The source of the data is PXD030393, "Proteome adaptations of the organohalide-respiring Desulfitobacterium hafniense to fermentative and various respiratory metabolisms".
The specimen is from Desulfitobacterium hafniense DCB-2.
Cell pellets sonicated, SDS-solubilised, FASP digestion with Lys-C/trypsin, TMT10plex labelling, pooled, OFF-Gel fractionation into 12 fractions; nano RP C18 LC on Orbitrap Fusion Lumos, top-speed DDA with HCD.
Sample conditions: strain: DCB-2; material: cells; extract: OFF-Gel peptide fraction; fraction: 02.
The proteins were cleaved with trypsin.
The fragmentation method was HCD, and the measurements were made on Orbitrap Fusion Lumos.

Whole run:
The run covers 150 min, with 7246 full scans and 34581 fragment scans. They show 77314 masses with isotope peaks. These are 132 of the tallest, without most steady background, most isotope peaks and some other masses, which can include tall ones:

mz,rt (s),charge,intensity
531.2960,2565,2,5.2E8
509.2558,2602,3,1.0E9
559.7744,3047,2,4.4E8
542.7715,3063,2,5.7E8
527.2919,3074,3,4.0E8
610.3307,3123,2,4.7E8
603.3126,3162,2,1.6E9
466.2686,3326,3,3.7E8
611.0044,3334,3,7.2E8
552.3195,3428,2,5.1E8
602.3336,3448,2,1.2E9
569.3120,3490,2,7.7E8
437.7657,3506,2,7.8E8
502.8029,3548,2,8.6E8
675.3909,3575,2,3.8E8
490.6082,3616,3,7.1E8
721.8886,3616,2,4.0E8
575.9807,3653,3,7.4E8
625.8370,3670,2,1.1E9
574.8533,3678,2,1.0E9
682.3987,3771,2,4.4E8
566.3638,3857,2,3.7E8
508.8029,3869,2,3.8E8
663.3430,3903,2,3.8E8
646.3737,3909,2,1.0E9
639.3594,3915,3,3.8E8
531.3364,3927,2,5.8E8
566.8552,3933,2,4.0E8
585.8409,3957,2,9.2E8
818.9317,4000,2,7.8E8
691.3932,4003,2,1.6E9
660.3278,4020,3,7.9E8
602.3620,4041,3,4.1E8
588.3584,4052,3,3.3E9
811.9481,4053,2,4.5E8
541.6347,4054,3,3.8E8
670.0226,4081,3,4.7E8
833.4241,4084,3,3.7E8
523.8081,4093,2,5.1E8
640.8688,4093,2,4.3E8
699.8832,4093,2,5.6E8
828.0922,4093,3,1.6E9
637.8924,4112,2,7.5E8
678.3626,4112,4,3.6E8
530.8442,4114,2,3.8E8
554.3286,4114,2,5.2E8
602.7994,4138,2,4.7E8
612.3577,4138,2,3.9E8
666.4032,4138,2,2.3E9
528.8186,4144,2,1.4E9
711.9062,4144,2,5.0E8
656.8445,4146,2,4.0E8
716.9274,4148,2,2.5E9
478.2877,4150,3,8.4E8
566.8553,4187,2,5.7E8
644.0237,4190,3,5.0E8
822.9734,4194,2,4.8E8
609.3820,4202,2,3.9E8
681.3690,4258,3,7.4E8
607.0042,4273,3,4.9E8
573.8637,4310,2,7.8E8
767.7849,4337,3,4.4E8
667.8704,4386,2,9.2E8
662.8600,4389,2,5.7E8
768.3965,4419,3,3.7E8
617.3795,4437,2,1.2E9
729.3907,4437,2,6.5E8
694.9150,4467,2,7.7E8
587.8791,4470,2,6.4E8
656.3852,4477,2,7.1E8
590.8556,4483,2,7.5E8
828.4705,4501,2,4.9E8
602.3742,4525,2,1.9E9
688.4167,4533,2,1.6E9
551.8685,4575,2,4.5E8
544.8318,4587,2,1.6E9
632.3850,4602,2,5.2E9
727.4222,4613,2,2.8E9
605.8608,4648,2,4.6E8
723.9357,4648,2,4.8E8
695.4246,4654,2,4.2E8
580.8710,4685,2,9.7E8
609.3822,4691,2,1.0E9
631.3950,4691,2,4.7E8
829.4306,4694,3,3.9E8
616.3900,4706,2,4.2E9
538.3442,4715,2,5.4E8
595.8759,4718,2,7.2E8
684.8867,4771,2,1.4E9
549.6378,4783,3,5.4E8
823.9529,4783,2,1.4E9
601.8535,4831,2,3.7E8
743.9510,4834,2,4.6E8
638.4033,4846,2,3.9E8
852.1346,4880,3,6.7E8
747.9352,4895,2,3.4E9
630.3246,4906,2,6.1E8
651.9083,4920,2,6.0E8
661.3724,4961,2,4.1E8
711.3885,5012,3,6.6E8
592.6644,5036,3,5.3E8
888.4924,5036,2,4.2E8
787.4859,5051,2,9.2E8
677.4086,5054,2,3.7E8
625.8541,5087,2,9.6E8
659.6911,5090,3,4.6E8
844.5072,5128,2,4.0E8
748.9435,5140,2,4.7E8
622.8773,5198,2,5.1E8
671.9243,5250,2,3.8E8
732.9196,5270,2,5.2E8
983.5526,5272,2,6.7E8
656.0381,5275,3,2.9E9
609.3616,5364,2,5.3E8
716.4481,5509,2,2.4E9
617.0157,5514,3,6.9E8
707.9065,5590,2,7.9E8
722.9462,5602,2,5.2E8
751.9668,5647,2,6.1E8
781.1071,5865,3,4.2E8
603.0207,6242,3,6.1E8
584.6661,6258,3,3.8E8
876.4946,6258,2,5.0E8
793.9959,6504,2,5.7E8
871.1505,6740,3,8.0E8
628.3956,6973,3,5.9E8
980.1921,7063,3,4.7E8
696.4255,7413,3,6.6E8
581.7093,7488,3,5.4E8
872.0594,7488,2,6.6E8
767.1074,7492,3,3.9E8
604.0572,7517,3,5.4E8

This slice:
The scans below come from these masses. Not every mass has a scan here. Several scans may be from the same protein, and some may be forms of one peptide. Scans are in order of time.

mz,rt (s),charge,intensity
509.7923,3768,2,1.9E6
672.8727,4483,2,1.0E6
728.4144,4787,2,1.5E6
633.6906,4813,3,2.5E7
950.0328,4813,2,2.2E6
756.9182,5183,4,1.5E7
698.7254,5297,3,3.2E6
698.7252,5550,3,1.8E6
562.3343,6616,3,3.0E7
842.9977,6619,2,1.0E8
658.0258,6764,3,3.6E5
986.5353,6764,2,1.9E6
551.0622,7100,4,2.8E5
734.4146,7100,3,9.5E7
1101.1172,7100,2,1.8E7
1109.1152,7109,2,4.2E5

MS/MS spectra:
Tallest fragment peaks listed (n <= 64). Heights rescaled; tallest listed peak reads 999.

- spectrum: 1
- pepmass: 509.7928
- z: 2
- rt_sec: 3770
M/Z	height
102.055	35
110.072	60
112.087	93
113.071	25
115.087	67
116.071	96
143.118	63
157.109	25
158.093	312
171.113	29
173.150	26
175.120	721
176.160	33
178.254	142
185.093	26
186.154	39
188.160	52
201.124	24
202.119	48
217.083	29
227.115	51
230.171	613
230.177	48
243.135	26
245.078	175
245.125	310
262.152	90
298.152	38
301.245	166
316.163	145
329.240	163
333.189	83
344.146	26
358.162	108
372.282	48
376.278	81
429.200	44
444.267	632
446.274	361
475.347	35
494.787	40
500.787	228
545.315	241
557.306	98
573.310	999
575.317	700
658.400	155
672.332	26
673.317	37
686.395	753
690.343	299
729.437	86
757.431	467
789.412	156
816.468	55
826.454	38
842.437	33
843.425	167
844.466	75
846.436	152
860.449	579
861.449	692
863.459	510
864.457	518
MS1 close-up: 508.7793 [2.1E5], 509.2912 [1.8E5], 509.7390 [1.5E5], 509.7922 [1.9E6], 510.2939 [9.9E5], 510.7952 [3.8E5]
Hits: {"[TMT6plex]-VDELASR": "probable"}
Protein: NADH-quinone oxidoreductase subunit C (nuoC, B8FRK5)
Assignments:
y1: 175.120
y2: 262.152
y3: 333.189
y4: 446.274
y5: 575.317
y6: 690.343
b1: 329.240
b2: 444.267
b3: 573.310
b4: 686.395
b5: 757.431
b6: 844.466
y1-H2O: 157.109
y1-NH3: 158.093
y2-NH3: 245.125
y3-NH3: 316.163
y5-H2O: 557.306
y6-H2O: 672.332
y6-NH3: 673.317
b6-H2O: 826.454
a1: 301.245
a3: 545.315
a4: 658.400
a5: 729.437
a6: 816.468
p-H2O²⁺: 500.787
internal DE-CO: 217.083
internal EL: 243.135
internal DE: 245.078
internal DEL: 358.162
internal DELA: 429.200
imm. E: 102.055
imm. R-NH3: 112.087
whole tag: 230.171

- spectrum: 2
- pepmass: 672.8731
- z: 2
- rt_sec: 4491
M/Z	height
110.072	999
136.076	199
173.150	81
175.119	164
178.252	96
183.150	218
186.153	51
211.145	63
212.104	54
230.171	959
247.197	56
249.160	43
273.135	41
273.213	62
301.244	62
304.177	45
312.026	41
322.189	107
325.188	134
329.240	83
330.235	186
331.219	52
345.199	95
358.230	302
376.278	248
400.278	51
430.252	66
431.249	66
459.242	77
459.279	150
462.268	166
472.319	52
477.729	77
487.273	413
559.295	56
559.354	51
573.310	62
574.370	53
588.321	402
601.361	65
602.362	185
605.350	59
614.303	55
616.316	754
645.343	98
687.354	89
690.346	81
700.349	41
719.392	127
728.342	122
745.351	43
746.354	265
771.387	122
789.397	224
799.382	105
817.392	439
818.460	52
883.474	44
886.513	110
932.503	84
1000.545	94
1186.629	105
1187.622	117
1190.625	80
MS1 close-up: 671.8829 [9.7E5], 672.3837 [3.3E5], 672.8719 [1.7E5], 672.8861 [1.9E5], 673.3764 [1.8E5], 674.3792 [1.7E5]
Hits: {"[TMT6plex]-DNPVIDSVTR": "probable"}
Protein: NADH-quinone oxidoreductase subunit C (nuoC, B8FRK5)
Assignments:
y1: 175.119
y4: 462.268
y9: 1000.545
b1: 345.199
b2: 459.242
b6: 883.474
a2: 431.249
whole tag: 230.171

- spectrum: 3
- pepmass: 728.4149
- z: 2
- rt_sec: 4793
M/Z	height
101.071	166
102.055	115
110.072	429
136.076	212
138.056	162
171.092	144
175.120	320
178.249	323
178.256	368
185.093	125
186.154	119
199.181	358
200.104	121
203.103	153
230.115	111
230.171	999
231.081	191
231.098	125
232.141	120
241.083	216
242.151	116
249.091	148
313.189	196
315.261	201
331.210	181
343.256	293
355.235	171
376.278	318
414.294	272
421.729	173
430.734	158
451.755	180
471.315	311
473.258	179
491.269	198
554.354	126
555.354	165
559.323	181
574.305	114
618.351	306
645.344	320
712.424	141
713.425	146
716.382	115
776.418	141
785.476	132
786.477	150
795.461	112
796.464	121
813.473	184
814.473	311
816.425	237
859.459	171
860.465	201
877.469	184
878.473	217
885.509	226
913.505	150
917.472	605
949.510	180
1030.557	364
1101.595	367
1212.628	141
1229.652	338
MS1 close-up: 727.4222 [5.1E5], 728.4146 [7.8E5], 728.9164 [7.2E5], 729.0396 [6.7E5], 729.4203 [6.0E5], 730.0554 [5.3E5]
Hits: {"IIQALTQEVEVGR": "confident"}
Protein: Polyribonucleotide nucleotidyltransferase (pnp, B8FR00)
Assignments:
y1: 175.120
y2: 232.141
y3: 331.210
y5: 559.323
y7: 816.425
y8: 917.472
y9: 1030.557
y10: 1101.595
y11: 1229.652
b3: 355.235
y11-NH3: 1212.628
a2: 199.181
internal IQA: 313.189
imm. Q: 101.071
imm. E: 102.055

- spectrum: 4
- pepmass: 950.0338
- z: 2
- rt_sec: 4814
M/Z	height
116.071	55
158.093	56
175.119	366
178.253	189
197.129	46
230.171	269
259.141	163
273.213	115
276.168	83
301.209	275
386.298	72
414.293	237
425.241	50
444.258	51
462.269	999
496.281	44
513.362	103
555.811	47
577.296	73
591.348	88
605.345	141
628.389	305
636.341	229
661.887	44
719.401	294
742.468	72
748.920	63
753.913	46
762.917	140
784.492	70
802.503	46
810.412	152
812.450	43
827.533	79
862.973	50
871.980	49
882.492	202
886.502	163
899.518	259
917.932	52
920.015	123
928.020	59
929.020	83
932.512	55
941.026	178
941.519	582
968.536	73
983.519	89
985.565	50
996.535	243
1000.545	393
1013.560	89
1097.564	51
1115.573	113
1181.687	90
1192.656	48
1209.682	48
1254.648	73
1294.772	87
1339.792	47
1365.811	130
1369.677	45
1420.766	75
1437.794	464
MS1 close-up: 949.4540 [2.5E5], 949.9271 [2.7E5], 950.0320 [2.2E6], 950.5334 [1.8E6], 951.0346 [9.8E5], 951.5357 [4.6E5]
Compared with scan 2, this peptide measures about 554.32 Da heavier. Shared peaks include scan 2's y1, y4 and y9. Shifted by that mass: scan 2's b1 to 899.518 (b6 here), b2 to 1013.560 (b7 here), b6 to 1437.794 (b11 here).
Hits: {"[TMT6plex]-AIVDRDNPVIDSVTR": "confident"}
Protein: NADH-quinone oxidoreductase subunit C (nuoC, B8FRK5)
Assignments:
y1: 175.119
y2: 276.168
y4: 462.269
y5: 577.296
y8: 886.502
y9: 1000.545
y10: 1115.573
y11²⁺: 636.341
b1: 301.209
b2: 414.293
b3: 513.362
b4: 628.389
b5: 784.492
b6: 899.518
b7: 1013.560
b8²⁺: 555.811
b9: 1209.682
b9²⁺: 605.345
b10²⁺: 661.887
b11: 1437.794
b11²⁺: 719.401
b12²⁺: 762.917
b13²⁺: 812.450
b14²⁺: 862.973
y1-NH3: 158.093
y2-NH3: 259.141
y4-H2O: 444.258
y9-NH3: 983.519
y10-H2O: 1097.564
y11-NH3: 1254.648
y12-NH3: 1369.677
b6-NH3: 882.492
b7-NH3: 996.535
b9-NH3: 1192.656
b11-NH3: 1420.766
b12-H2O²⁺: 753.913
a1: 273.213
a2: 386.298
a7: 985.565
a9: 1181.687
p-H2O²⁺: 941.026
p-NH3²⁺: 941.519
internal PV: 197.129
internal PVID: 425.241
whole tag: 230.171

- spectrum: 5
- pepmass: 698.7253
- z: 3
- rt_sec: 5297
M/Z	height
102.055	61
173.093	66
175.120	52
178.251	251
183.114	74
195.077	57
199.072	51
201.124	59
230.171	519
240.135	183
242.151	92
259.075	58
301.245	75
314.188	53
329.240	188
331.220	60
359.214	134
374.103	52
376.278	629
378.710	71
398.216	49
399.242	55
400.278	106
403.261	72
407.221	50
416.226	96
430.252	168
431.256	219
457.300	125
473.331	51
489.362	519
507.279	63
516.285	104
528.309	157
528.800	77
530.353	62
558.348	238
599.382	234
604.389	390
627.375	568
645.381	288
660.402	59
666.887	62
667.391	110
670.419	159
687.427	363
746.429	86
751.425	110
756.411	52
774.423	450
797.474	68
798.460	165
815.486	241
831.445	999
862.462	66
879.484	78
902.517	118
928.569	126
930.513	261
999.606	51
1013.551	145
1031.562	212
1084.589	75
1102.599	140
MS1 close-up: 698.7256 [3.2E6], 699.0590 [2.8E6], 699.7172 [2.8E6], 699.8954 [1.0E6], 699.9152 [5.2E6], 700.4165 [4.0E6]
Hits: {"[TMT6plex]-VAGTSQ[Deamidated]GVTALQM[Oxidation]DIK[TMT6plex]": "confident"}
Protein: Polyribonucleotide nucleotidyltransferase (pnp, B8FR00)
Assignments:
y1: 376.278
y2: 489.362
y3: 604.389
y4: 751.425
y5: 879.484
b1: 329.240
b2: 400.278
b3: 457.300
b4: 558.348
b5: 645.381
b6: 774.423
b7: 831.445
b8: 930.513
b9: 1031.562
b10: 1102.599
y4-CH4SO: 687.427
y5-CH4SO: 815.486
y5-NH3: 862.462
y6-CH4SO: 928.569
y7-CH4SO: 999.606
b5-H2O: 627.375
b6-H2O: 756.411
b9-H2O: 1013.551
b10-H2O: 1084.589
a1: 301.245
a4: 530.353
a6: 746.429
a8: 902.517
internal TA: 173.093
internal VT-H2O: 183.114
internal VT: 201.124
internal LQ: 242.151
whole tag: 230.171

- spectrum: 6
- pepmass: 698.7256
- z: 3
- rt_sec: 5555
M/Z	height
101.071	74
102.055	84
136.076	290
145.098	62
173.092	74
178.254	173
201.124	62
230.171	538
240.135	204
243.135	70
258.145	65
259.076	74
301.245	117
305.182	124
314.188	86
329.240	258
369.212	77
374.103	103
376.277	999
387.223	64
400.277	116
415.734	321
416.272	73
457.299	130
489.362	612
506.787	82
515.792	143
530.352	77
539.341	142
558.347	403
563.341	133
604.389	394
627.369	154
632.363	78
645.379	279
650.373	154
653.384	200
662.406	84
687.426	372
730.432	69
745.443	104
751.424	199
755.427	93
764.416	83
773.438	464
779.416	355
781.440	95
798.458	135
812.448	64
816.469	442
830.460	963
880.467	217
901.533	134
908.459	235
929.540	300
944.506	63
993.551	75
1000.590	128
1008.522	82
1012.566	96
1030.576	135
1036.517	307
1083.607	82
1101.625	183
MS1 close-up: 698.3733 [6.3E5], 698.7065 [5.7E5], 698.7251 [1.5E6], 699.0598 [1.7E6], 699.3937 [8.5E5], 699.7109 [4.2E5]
Same precursor as scan 5, but 4 min later. A modification may sit on another residue here, which would move the fragments between the two sites. Recurring here: that scan's b2, b3, b4, b5, y1, y2, y3 and y4.
Hits: {"[TMT6plex]-VAGTSQGVTALQ[Deamidated]M[Oxidation]DIK[TMT6plex]": "confident"}
Protein: Polyribonucleotide nucleotidyltransferase (pnp, B8FR00)
Assignments:
y1: 376.277
y2: 489.362
y3: 604.389
y4: 751.424
y5: 880.467
y6: 993.551
b1: 329.240
b2: 400.277
b3: 457.299
b4: 558.347
b5: 645.379
b6: 773.438
b7: 830.460
b9: 1030.576
y4-CH4SO: 687.426
y5-CH4SO: 816.469
y7-CH4SO: 1000.590
b5-H2O: 627.369
b6-H2O: 755.427
b7-H2O: 812.448
b9-H2O: 1012.566
b10-H2O: 1083.607
a1: 301.245
a4: 530.352
a6: 745.443
internal TA-CO: 145.098
internal TA: 173.092
internal VT: 201.124
internal GVT-H2O: 240.135
internal LQ[Deamidated]: 243.135
internal GVT: 258.145
imm. Q: 101.071
whole tag: 230.171

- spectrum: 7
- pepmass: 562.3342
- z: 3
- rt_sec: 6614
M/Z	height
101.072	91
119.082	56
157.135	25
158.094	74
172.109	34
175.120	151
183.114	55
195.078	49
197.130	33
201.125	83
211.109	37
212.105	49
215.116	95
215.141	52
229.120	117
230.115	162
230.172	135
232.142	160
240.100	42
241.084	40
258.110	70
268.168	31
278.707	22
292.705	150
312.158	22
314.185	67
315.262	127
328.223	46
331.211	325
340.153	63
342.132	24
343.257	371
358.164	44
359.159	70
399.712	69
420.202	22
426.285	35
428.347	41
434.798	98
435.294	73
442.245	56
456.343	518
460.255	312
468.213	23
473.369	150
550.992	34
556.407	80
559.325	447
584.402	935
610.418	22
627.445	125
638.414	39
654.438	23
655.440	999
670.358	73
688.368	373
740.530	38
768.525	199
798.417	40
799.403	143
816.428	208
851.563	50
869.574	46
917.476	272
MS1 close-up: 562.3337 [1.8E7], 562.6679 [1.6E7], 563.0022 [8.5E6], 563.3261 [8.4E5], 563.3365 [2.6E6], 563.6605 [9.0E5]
Compared with scan 3, this peptide measures about 229.17 Da heavier. Recurring here: that scan's y1, y2, y3, y5, y7 and y8. Shifted by that mass: that scan's b3 to 584.402.
Hits: {"[TMT6plex]-IIQALTQEVEVGR": "confident"}
Protein: Polyribonucleotide nucleotidyltransferase (pnp, B8FR00)
Assignments:
y1: 175.120
y2: 232.142
y3: 331.211
y4: 460.255
y5: 559.325
y6: 688.368
y7: 816.428
y8: 917.476
b1: 343.257
b2: 456.343
b3: 584.402
b4: 655.440
b5: 768.525
b6: 869.574
y1-NH3: 158.094
y2-NH3: 215.116
y3-NH3: 314.185
y4-H2O: 442.245
y6-H2O: 670.358
y7-H2O: 798.417
y7-NH3: 799.403
y7-H2O²⁺: 399.712
b4-NH3: 638.414
b6-H2O: 851.563
a1: 315.262
a2: 428.347
a3: 556.407
a4: 627.445
a5: 740.530
internal LT-H2O: 197.130
internal EV-CO: 201.125
internal EV-H2O: 211.109
internal TQ-H2O: 212.105
internal LT: 215.141
internal EV: 229.120
internal TQ: 230.115
internal QE-H2O: 240.100
internal QE: 258.110
internal EVE-H2O: 340.153
internal EVE: 358.164
internal TQE: 359.159
imm. Q: 101.072
whole tag: 230.172

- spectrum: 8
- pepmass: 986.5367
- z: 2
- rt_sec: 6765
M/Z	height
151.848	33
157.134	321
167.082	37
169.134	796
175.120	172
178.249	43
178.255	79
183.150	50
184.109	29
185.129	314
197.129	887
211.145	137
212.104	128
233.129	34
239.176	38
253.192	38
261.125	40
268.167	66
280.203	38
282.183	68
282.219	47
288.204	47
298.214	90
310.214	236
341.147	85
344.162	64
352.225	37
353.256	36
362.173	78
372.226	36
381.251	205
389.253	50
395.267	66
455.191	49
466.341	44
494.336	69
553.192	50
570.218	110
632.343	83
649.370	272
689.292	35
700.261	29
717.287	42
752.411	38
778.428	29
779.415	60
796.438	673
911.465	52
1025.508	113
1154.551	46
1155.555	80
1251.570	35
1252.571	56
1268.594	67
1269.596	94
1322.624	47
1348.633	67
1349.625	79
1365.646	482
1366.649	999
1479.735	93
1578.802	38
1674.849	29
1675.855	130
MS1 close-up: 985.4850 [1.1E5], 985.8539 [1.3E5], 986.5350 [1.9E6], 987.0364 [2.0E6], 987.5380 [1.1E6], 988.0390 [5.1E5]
Hits: {"ALLPVIPNENDFPYTIR": "confident"}
Protein: Polyribonucleotide nucleotidyltransferase (pnp, B8FR00)
Assignments:
y1: 175.120
y2: 288.204
y3: 389.253
y5: 649.370
y6: 796.438
y7: 911.465
y8: 1025.508
y9: 1154.551
y10: 1268.594
y11: 1365.646
y14: 1674.849
b2: 185.129
b3: 298.214
b4: 395.267
b5: 494.336
y3-NH3: 372.226
y5-NH3: 632.343
y6-H2O: 778.428
y6-NH3: 779.415
y10-NH3: 1251.570
y11-NH3: 1348.633
b3-H2O: 280.203
a2: 157.134
a5: 466.341
internal LPV: 310.214
internal PNE: 341.147
internal PYT-H2O: 344.162
internal PYT: 362.173
internal PNEN: 455.191
internal PNEND: 570.218
internal PNENDF: 717.287
y10 isotope: 1269.596

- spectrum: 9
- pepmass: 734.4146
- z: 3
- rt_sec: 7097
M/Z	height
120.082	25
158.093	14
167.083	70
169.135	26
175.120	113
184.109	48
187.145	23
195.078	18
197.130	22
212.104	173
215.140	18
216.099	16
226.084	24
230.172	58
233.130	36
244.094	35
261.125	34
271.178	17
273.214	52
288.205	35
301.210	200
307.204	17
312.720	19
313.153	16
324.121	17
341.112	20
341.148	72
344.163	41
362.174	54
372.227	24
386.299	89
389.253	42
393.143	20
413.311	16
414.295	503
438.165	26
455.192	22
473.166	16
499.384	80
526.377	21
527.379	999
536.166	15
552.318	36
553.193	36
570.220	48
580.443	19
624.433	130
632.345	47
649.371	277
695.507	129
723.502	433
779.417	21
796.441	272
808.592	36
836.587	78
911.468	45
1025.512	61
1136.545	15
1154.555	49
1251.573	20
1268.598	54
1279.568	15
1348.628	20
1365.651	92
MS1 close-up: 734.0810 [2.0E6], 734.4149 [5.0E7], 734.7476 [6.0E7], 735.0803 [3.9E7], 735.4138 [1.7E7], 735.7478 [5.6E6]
Compared with scan 8, the neutral mass is about 229.16 Da heavier. Recurring here: that scan's y3, y5, y6, y7, y8, y9, y10 and y11. Moved by the same mass: that scan's b2 to 414.295, b3 to 527.379, b4 to 624.433, b5 to 723.502.
Hits: {"[TMT6plex]-ALLPVIPNENDFPYTIR": "confident"}
Protein: Polyribonucleotide nucleotidyltransferase (pnp, B8FR00)
Assignments:
y1: 175.120
y2: 288.205
y3: 389.253
y4: 552.318
y5: 649.371
y6: 796.441
y7: 911.468
y8: 1025.512
y9: 1154.555
y10: 1268.598
y11: 1365.651
b1: 301.210
b2: 414.295
b3: 527.379
b4: 624.433
b5: 723.502
b6: 836.587
y1-NH3: 158.093
y2-NH3: 271.178
y3-NH3: 372.227
y5-NH3: 632.345
y6-NH3: 779.417
y9-H2O: 1136.545
y10-NH3: 1251.573
y11-NH3: 1348.628
a1: 273.214
a2: 386.299
a3: 499.384
a5: 695.507
a6: 808.592
internal PV-CO: 169.135
internal PN-CO: 184.109
internal TI-CO: 187.145
internal PV: 197.130
internal PN: 212.104
internal TI: 215.140
internal NE-CO: 216.099
internal NE-H2O: 226.084
internal PY-CO: 233.130
internal NE: 244.094
internal PY: 261.125
internal PNE: 341.148
internal PYT-H2O: 344.163
internal PYT: 362.174
internal PNEN: 455.192
internal NEND: 473.166
internal PNEND: 570.220
imm. F: 120.082
whole tag: 230.172

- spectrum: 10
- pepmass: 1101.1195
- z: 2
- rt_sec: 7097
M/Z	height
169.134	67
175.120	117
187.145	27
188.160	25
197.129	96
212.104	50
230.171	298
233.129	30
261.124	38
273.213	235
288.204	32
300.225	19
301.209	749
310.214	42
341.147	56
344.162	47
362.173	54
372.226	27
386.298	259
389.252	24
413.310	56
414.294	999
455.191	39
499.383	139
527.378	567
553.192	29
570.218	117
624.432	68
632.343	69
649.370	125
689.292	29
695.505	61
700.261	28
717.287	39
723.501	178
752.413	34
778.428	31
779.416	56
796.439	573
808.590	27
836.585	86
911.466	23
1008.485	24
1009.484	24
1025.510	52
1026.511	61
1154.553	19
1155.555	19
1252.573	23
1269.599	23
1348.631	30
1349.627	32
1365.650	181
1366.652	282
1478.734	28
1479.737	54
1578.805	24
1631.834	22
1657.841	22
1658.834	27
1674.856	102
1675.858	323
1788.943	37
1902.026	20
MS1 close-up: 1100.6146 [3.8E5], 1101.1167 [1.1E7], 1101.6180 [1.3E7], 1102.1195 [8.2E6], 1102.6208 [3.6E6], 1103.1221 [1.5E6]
Same neutral mass as scan 9, in a different charge state and at about the same time. Shared peaks include scan 9's y2, y3, y5, y6, y7, y8, y9 and y11.
Hits: {"[TMT6plex]-ALLPVIPNENDFPYTIR": "confident"}
Protein: Polyribonucleotide nucleotidyltransferase (pnp, B8FR00)
Assignments:
y1: 175.120
y2: 288.204
y3: 389.252
y5: 649.370
y6: 796.439
y7: 911.466
y8: 1025.510
y9: 1154.553
y11: 1365.650
y12: 1478.734
y14: 1674.856
b1: 301.209
b2: 414.294
b3: 527.378
b4: 624.432
b5: 723.501
b6: 836.585
y3-NH3: 372.226
y5-NH3: 632.343
y6-H2O: 778.428
y6-NH3: 779.416
y8-NH3: 1008.485
y11-NH3: 1348.631
y14-NH3: 1657.841
a1: 273.213
a2: 386.298
a3: 499.383
a5: 695.505
a6: 808.590
internal PV-CO: 169.134
internal PV: 197.129
internal PN: 212.104
internal PY-CO: 233.129
internal PY: 261.124
internal LPV: 310.214
internal PNE: 341.147
internal PYT-H2O: 344.162
internal PYT: 362.173
internal PNEN: 455.191
internal PNEND: 570.218
internal PNENDF: 717.287
whole tag: 230.171
y8-NH3 isotope: 1009.484
y8 isotope: 1026.511
y9 isotope: 1155.555
y11-NH3 isotope: 1349.627
y11 isotope: 1366.652
y14-NH3 isotope: 1658.834

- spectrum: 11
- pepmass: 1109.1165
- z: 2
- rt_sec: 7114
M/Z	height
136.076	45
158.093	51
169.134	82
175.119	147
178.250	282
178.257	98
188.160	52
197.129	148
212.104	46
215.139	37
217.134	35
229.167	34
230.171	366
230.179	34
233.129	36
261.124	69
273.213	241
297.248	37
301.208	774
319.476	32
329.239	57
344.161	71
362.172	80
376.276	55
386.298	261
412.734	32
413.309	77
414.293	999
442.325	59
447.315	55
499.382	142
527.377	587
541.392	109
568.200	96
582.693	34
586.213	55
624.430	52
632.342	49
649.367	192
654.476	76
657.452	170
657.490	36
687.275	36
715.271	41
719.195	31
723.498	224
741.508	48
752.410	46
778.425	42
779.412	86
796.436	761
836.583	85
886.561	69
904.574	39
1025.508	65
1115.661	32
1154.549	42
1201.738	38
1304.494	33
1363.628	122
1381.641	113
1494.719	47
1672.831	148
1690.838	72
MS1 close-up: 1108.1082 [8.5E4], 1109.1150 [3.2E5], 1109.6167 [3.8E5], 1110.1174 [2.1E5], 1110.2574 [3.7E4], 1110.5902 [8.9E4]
Relative to scan 10, this peptide measures about 15.99 Da heavier. Recurring here: that scan's b4, b5, b6, y1, y5, y6, y8 and y9. Moved by the same mass: scan 10's y11 to 1381.641, y12 to 1494.719, y14 to 1690.838.
Hits: {"[TMT6plex]-ALLPVIP[Oxidation]NENDFPYTIR": "likely"}
Protein: Polyribonucleotide nucleotidyltransferase (pnp, B8FR00), if the peptide is right
Assignments:
y1: 175.119
y5: 649.367
y6: 796.436
y8: 1025.508
y9: 1154.549
y11: 1381.641
y12: 1494.719
y14: 1690.838
b1: 301.208
b2: 414.293
b3: 527.377
b4: 624.430
b5: 723.498
b6: 836.583
y1-NH3: 158.093
y5-NH3: 632.342
y6-H2O: 778.425
y6-NH3: 779.412
y11-H2O: 1363.628
y14-H2O: 1672.831
a1: 273.213
a2: 386.298
a3: 499.382
internal PV-CO: 169.134
internal PV: 197.129
internal TI: 215.139
internal PY-CO: 233.129
internal PY: 261.124
internal PYT-H2O: 344.161
internal PYT: 362.172
internal P[Oxidation]NEND: 586.213
imm. Y: 136.076
whole tag: 230.171

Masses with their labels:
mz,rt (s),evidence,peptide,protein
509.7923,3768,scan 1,[TMT6plex]-VDELASR,nuoC
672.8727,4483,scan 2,[TMT6plex]-DNPVIDSVTR,nuoC
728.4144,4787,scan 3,IIQALTQEVEVGR,pnp
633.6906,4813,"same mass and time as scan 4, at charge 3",[TMT6plex]-AIVDRDNPVIDSVTR,nuoC
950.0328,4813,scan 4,[TMT6plex]-AIVDRDNPVIDSVTR,nuoC
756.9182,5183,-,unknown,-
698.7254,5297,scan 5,[TMT6plex]-VAGTSQ[Deamidated]GVTALQM[Oxidation]DIK[TMT6plex],pnp
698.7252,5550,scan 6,[TMT6plex]-VAGTSQGVTALQ[Deamidated]M[Oxidation]DIK[TMT6plex],pnp
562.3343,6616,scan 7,[TMT6plex]-IIQALTQEVEVGR,pnp
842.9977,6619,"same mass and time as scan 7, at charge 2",[TMT6plex]-IIQALTQEVEVGR,pnp
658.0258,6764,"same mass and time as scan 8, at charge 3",ALLPVIPNENDFPYTIR,pnp
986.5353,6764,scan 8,ALLPVIPNENDFPYTIR,pnp
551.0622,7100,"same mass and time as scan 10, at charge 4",[TMT6plex]-ALLPVIPNENDFPYTIR,pnp
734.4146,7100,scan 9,[TMT6plex]-ALLPVIPNENDFPYTIR,pnp
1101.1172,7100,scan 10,[TMT6plex]-ALLPVIPNENDFPYTIR,pnp
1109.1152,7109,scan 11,[TMT6plex]-ALLPVIP[Oxidation]NENDFPYTIR (uncertain),"pnp, if the peptide is right"

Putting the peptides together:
- Scans 1, 2 and 4: 3 peptides of NADH-quinone oxidoreductase subunit C (nuoC, B8FRK5). These scans cover residues 11-17 and 87-101 of its 163 residues.
- Scans 3, 5, 6, 7, 8, 9 and 10: 3 peptides of Polyribonucleotide nucleotidyltransferase (pnp, B8FR00). These scans cover residues 415-431, 500-515 and 616-628 of its 723 residues. Scan 11 may belong here too.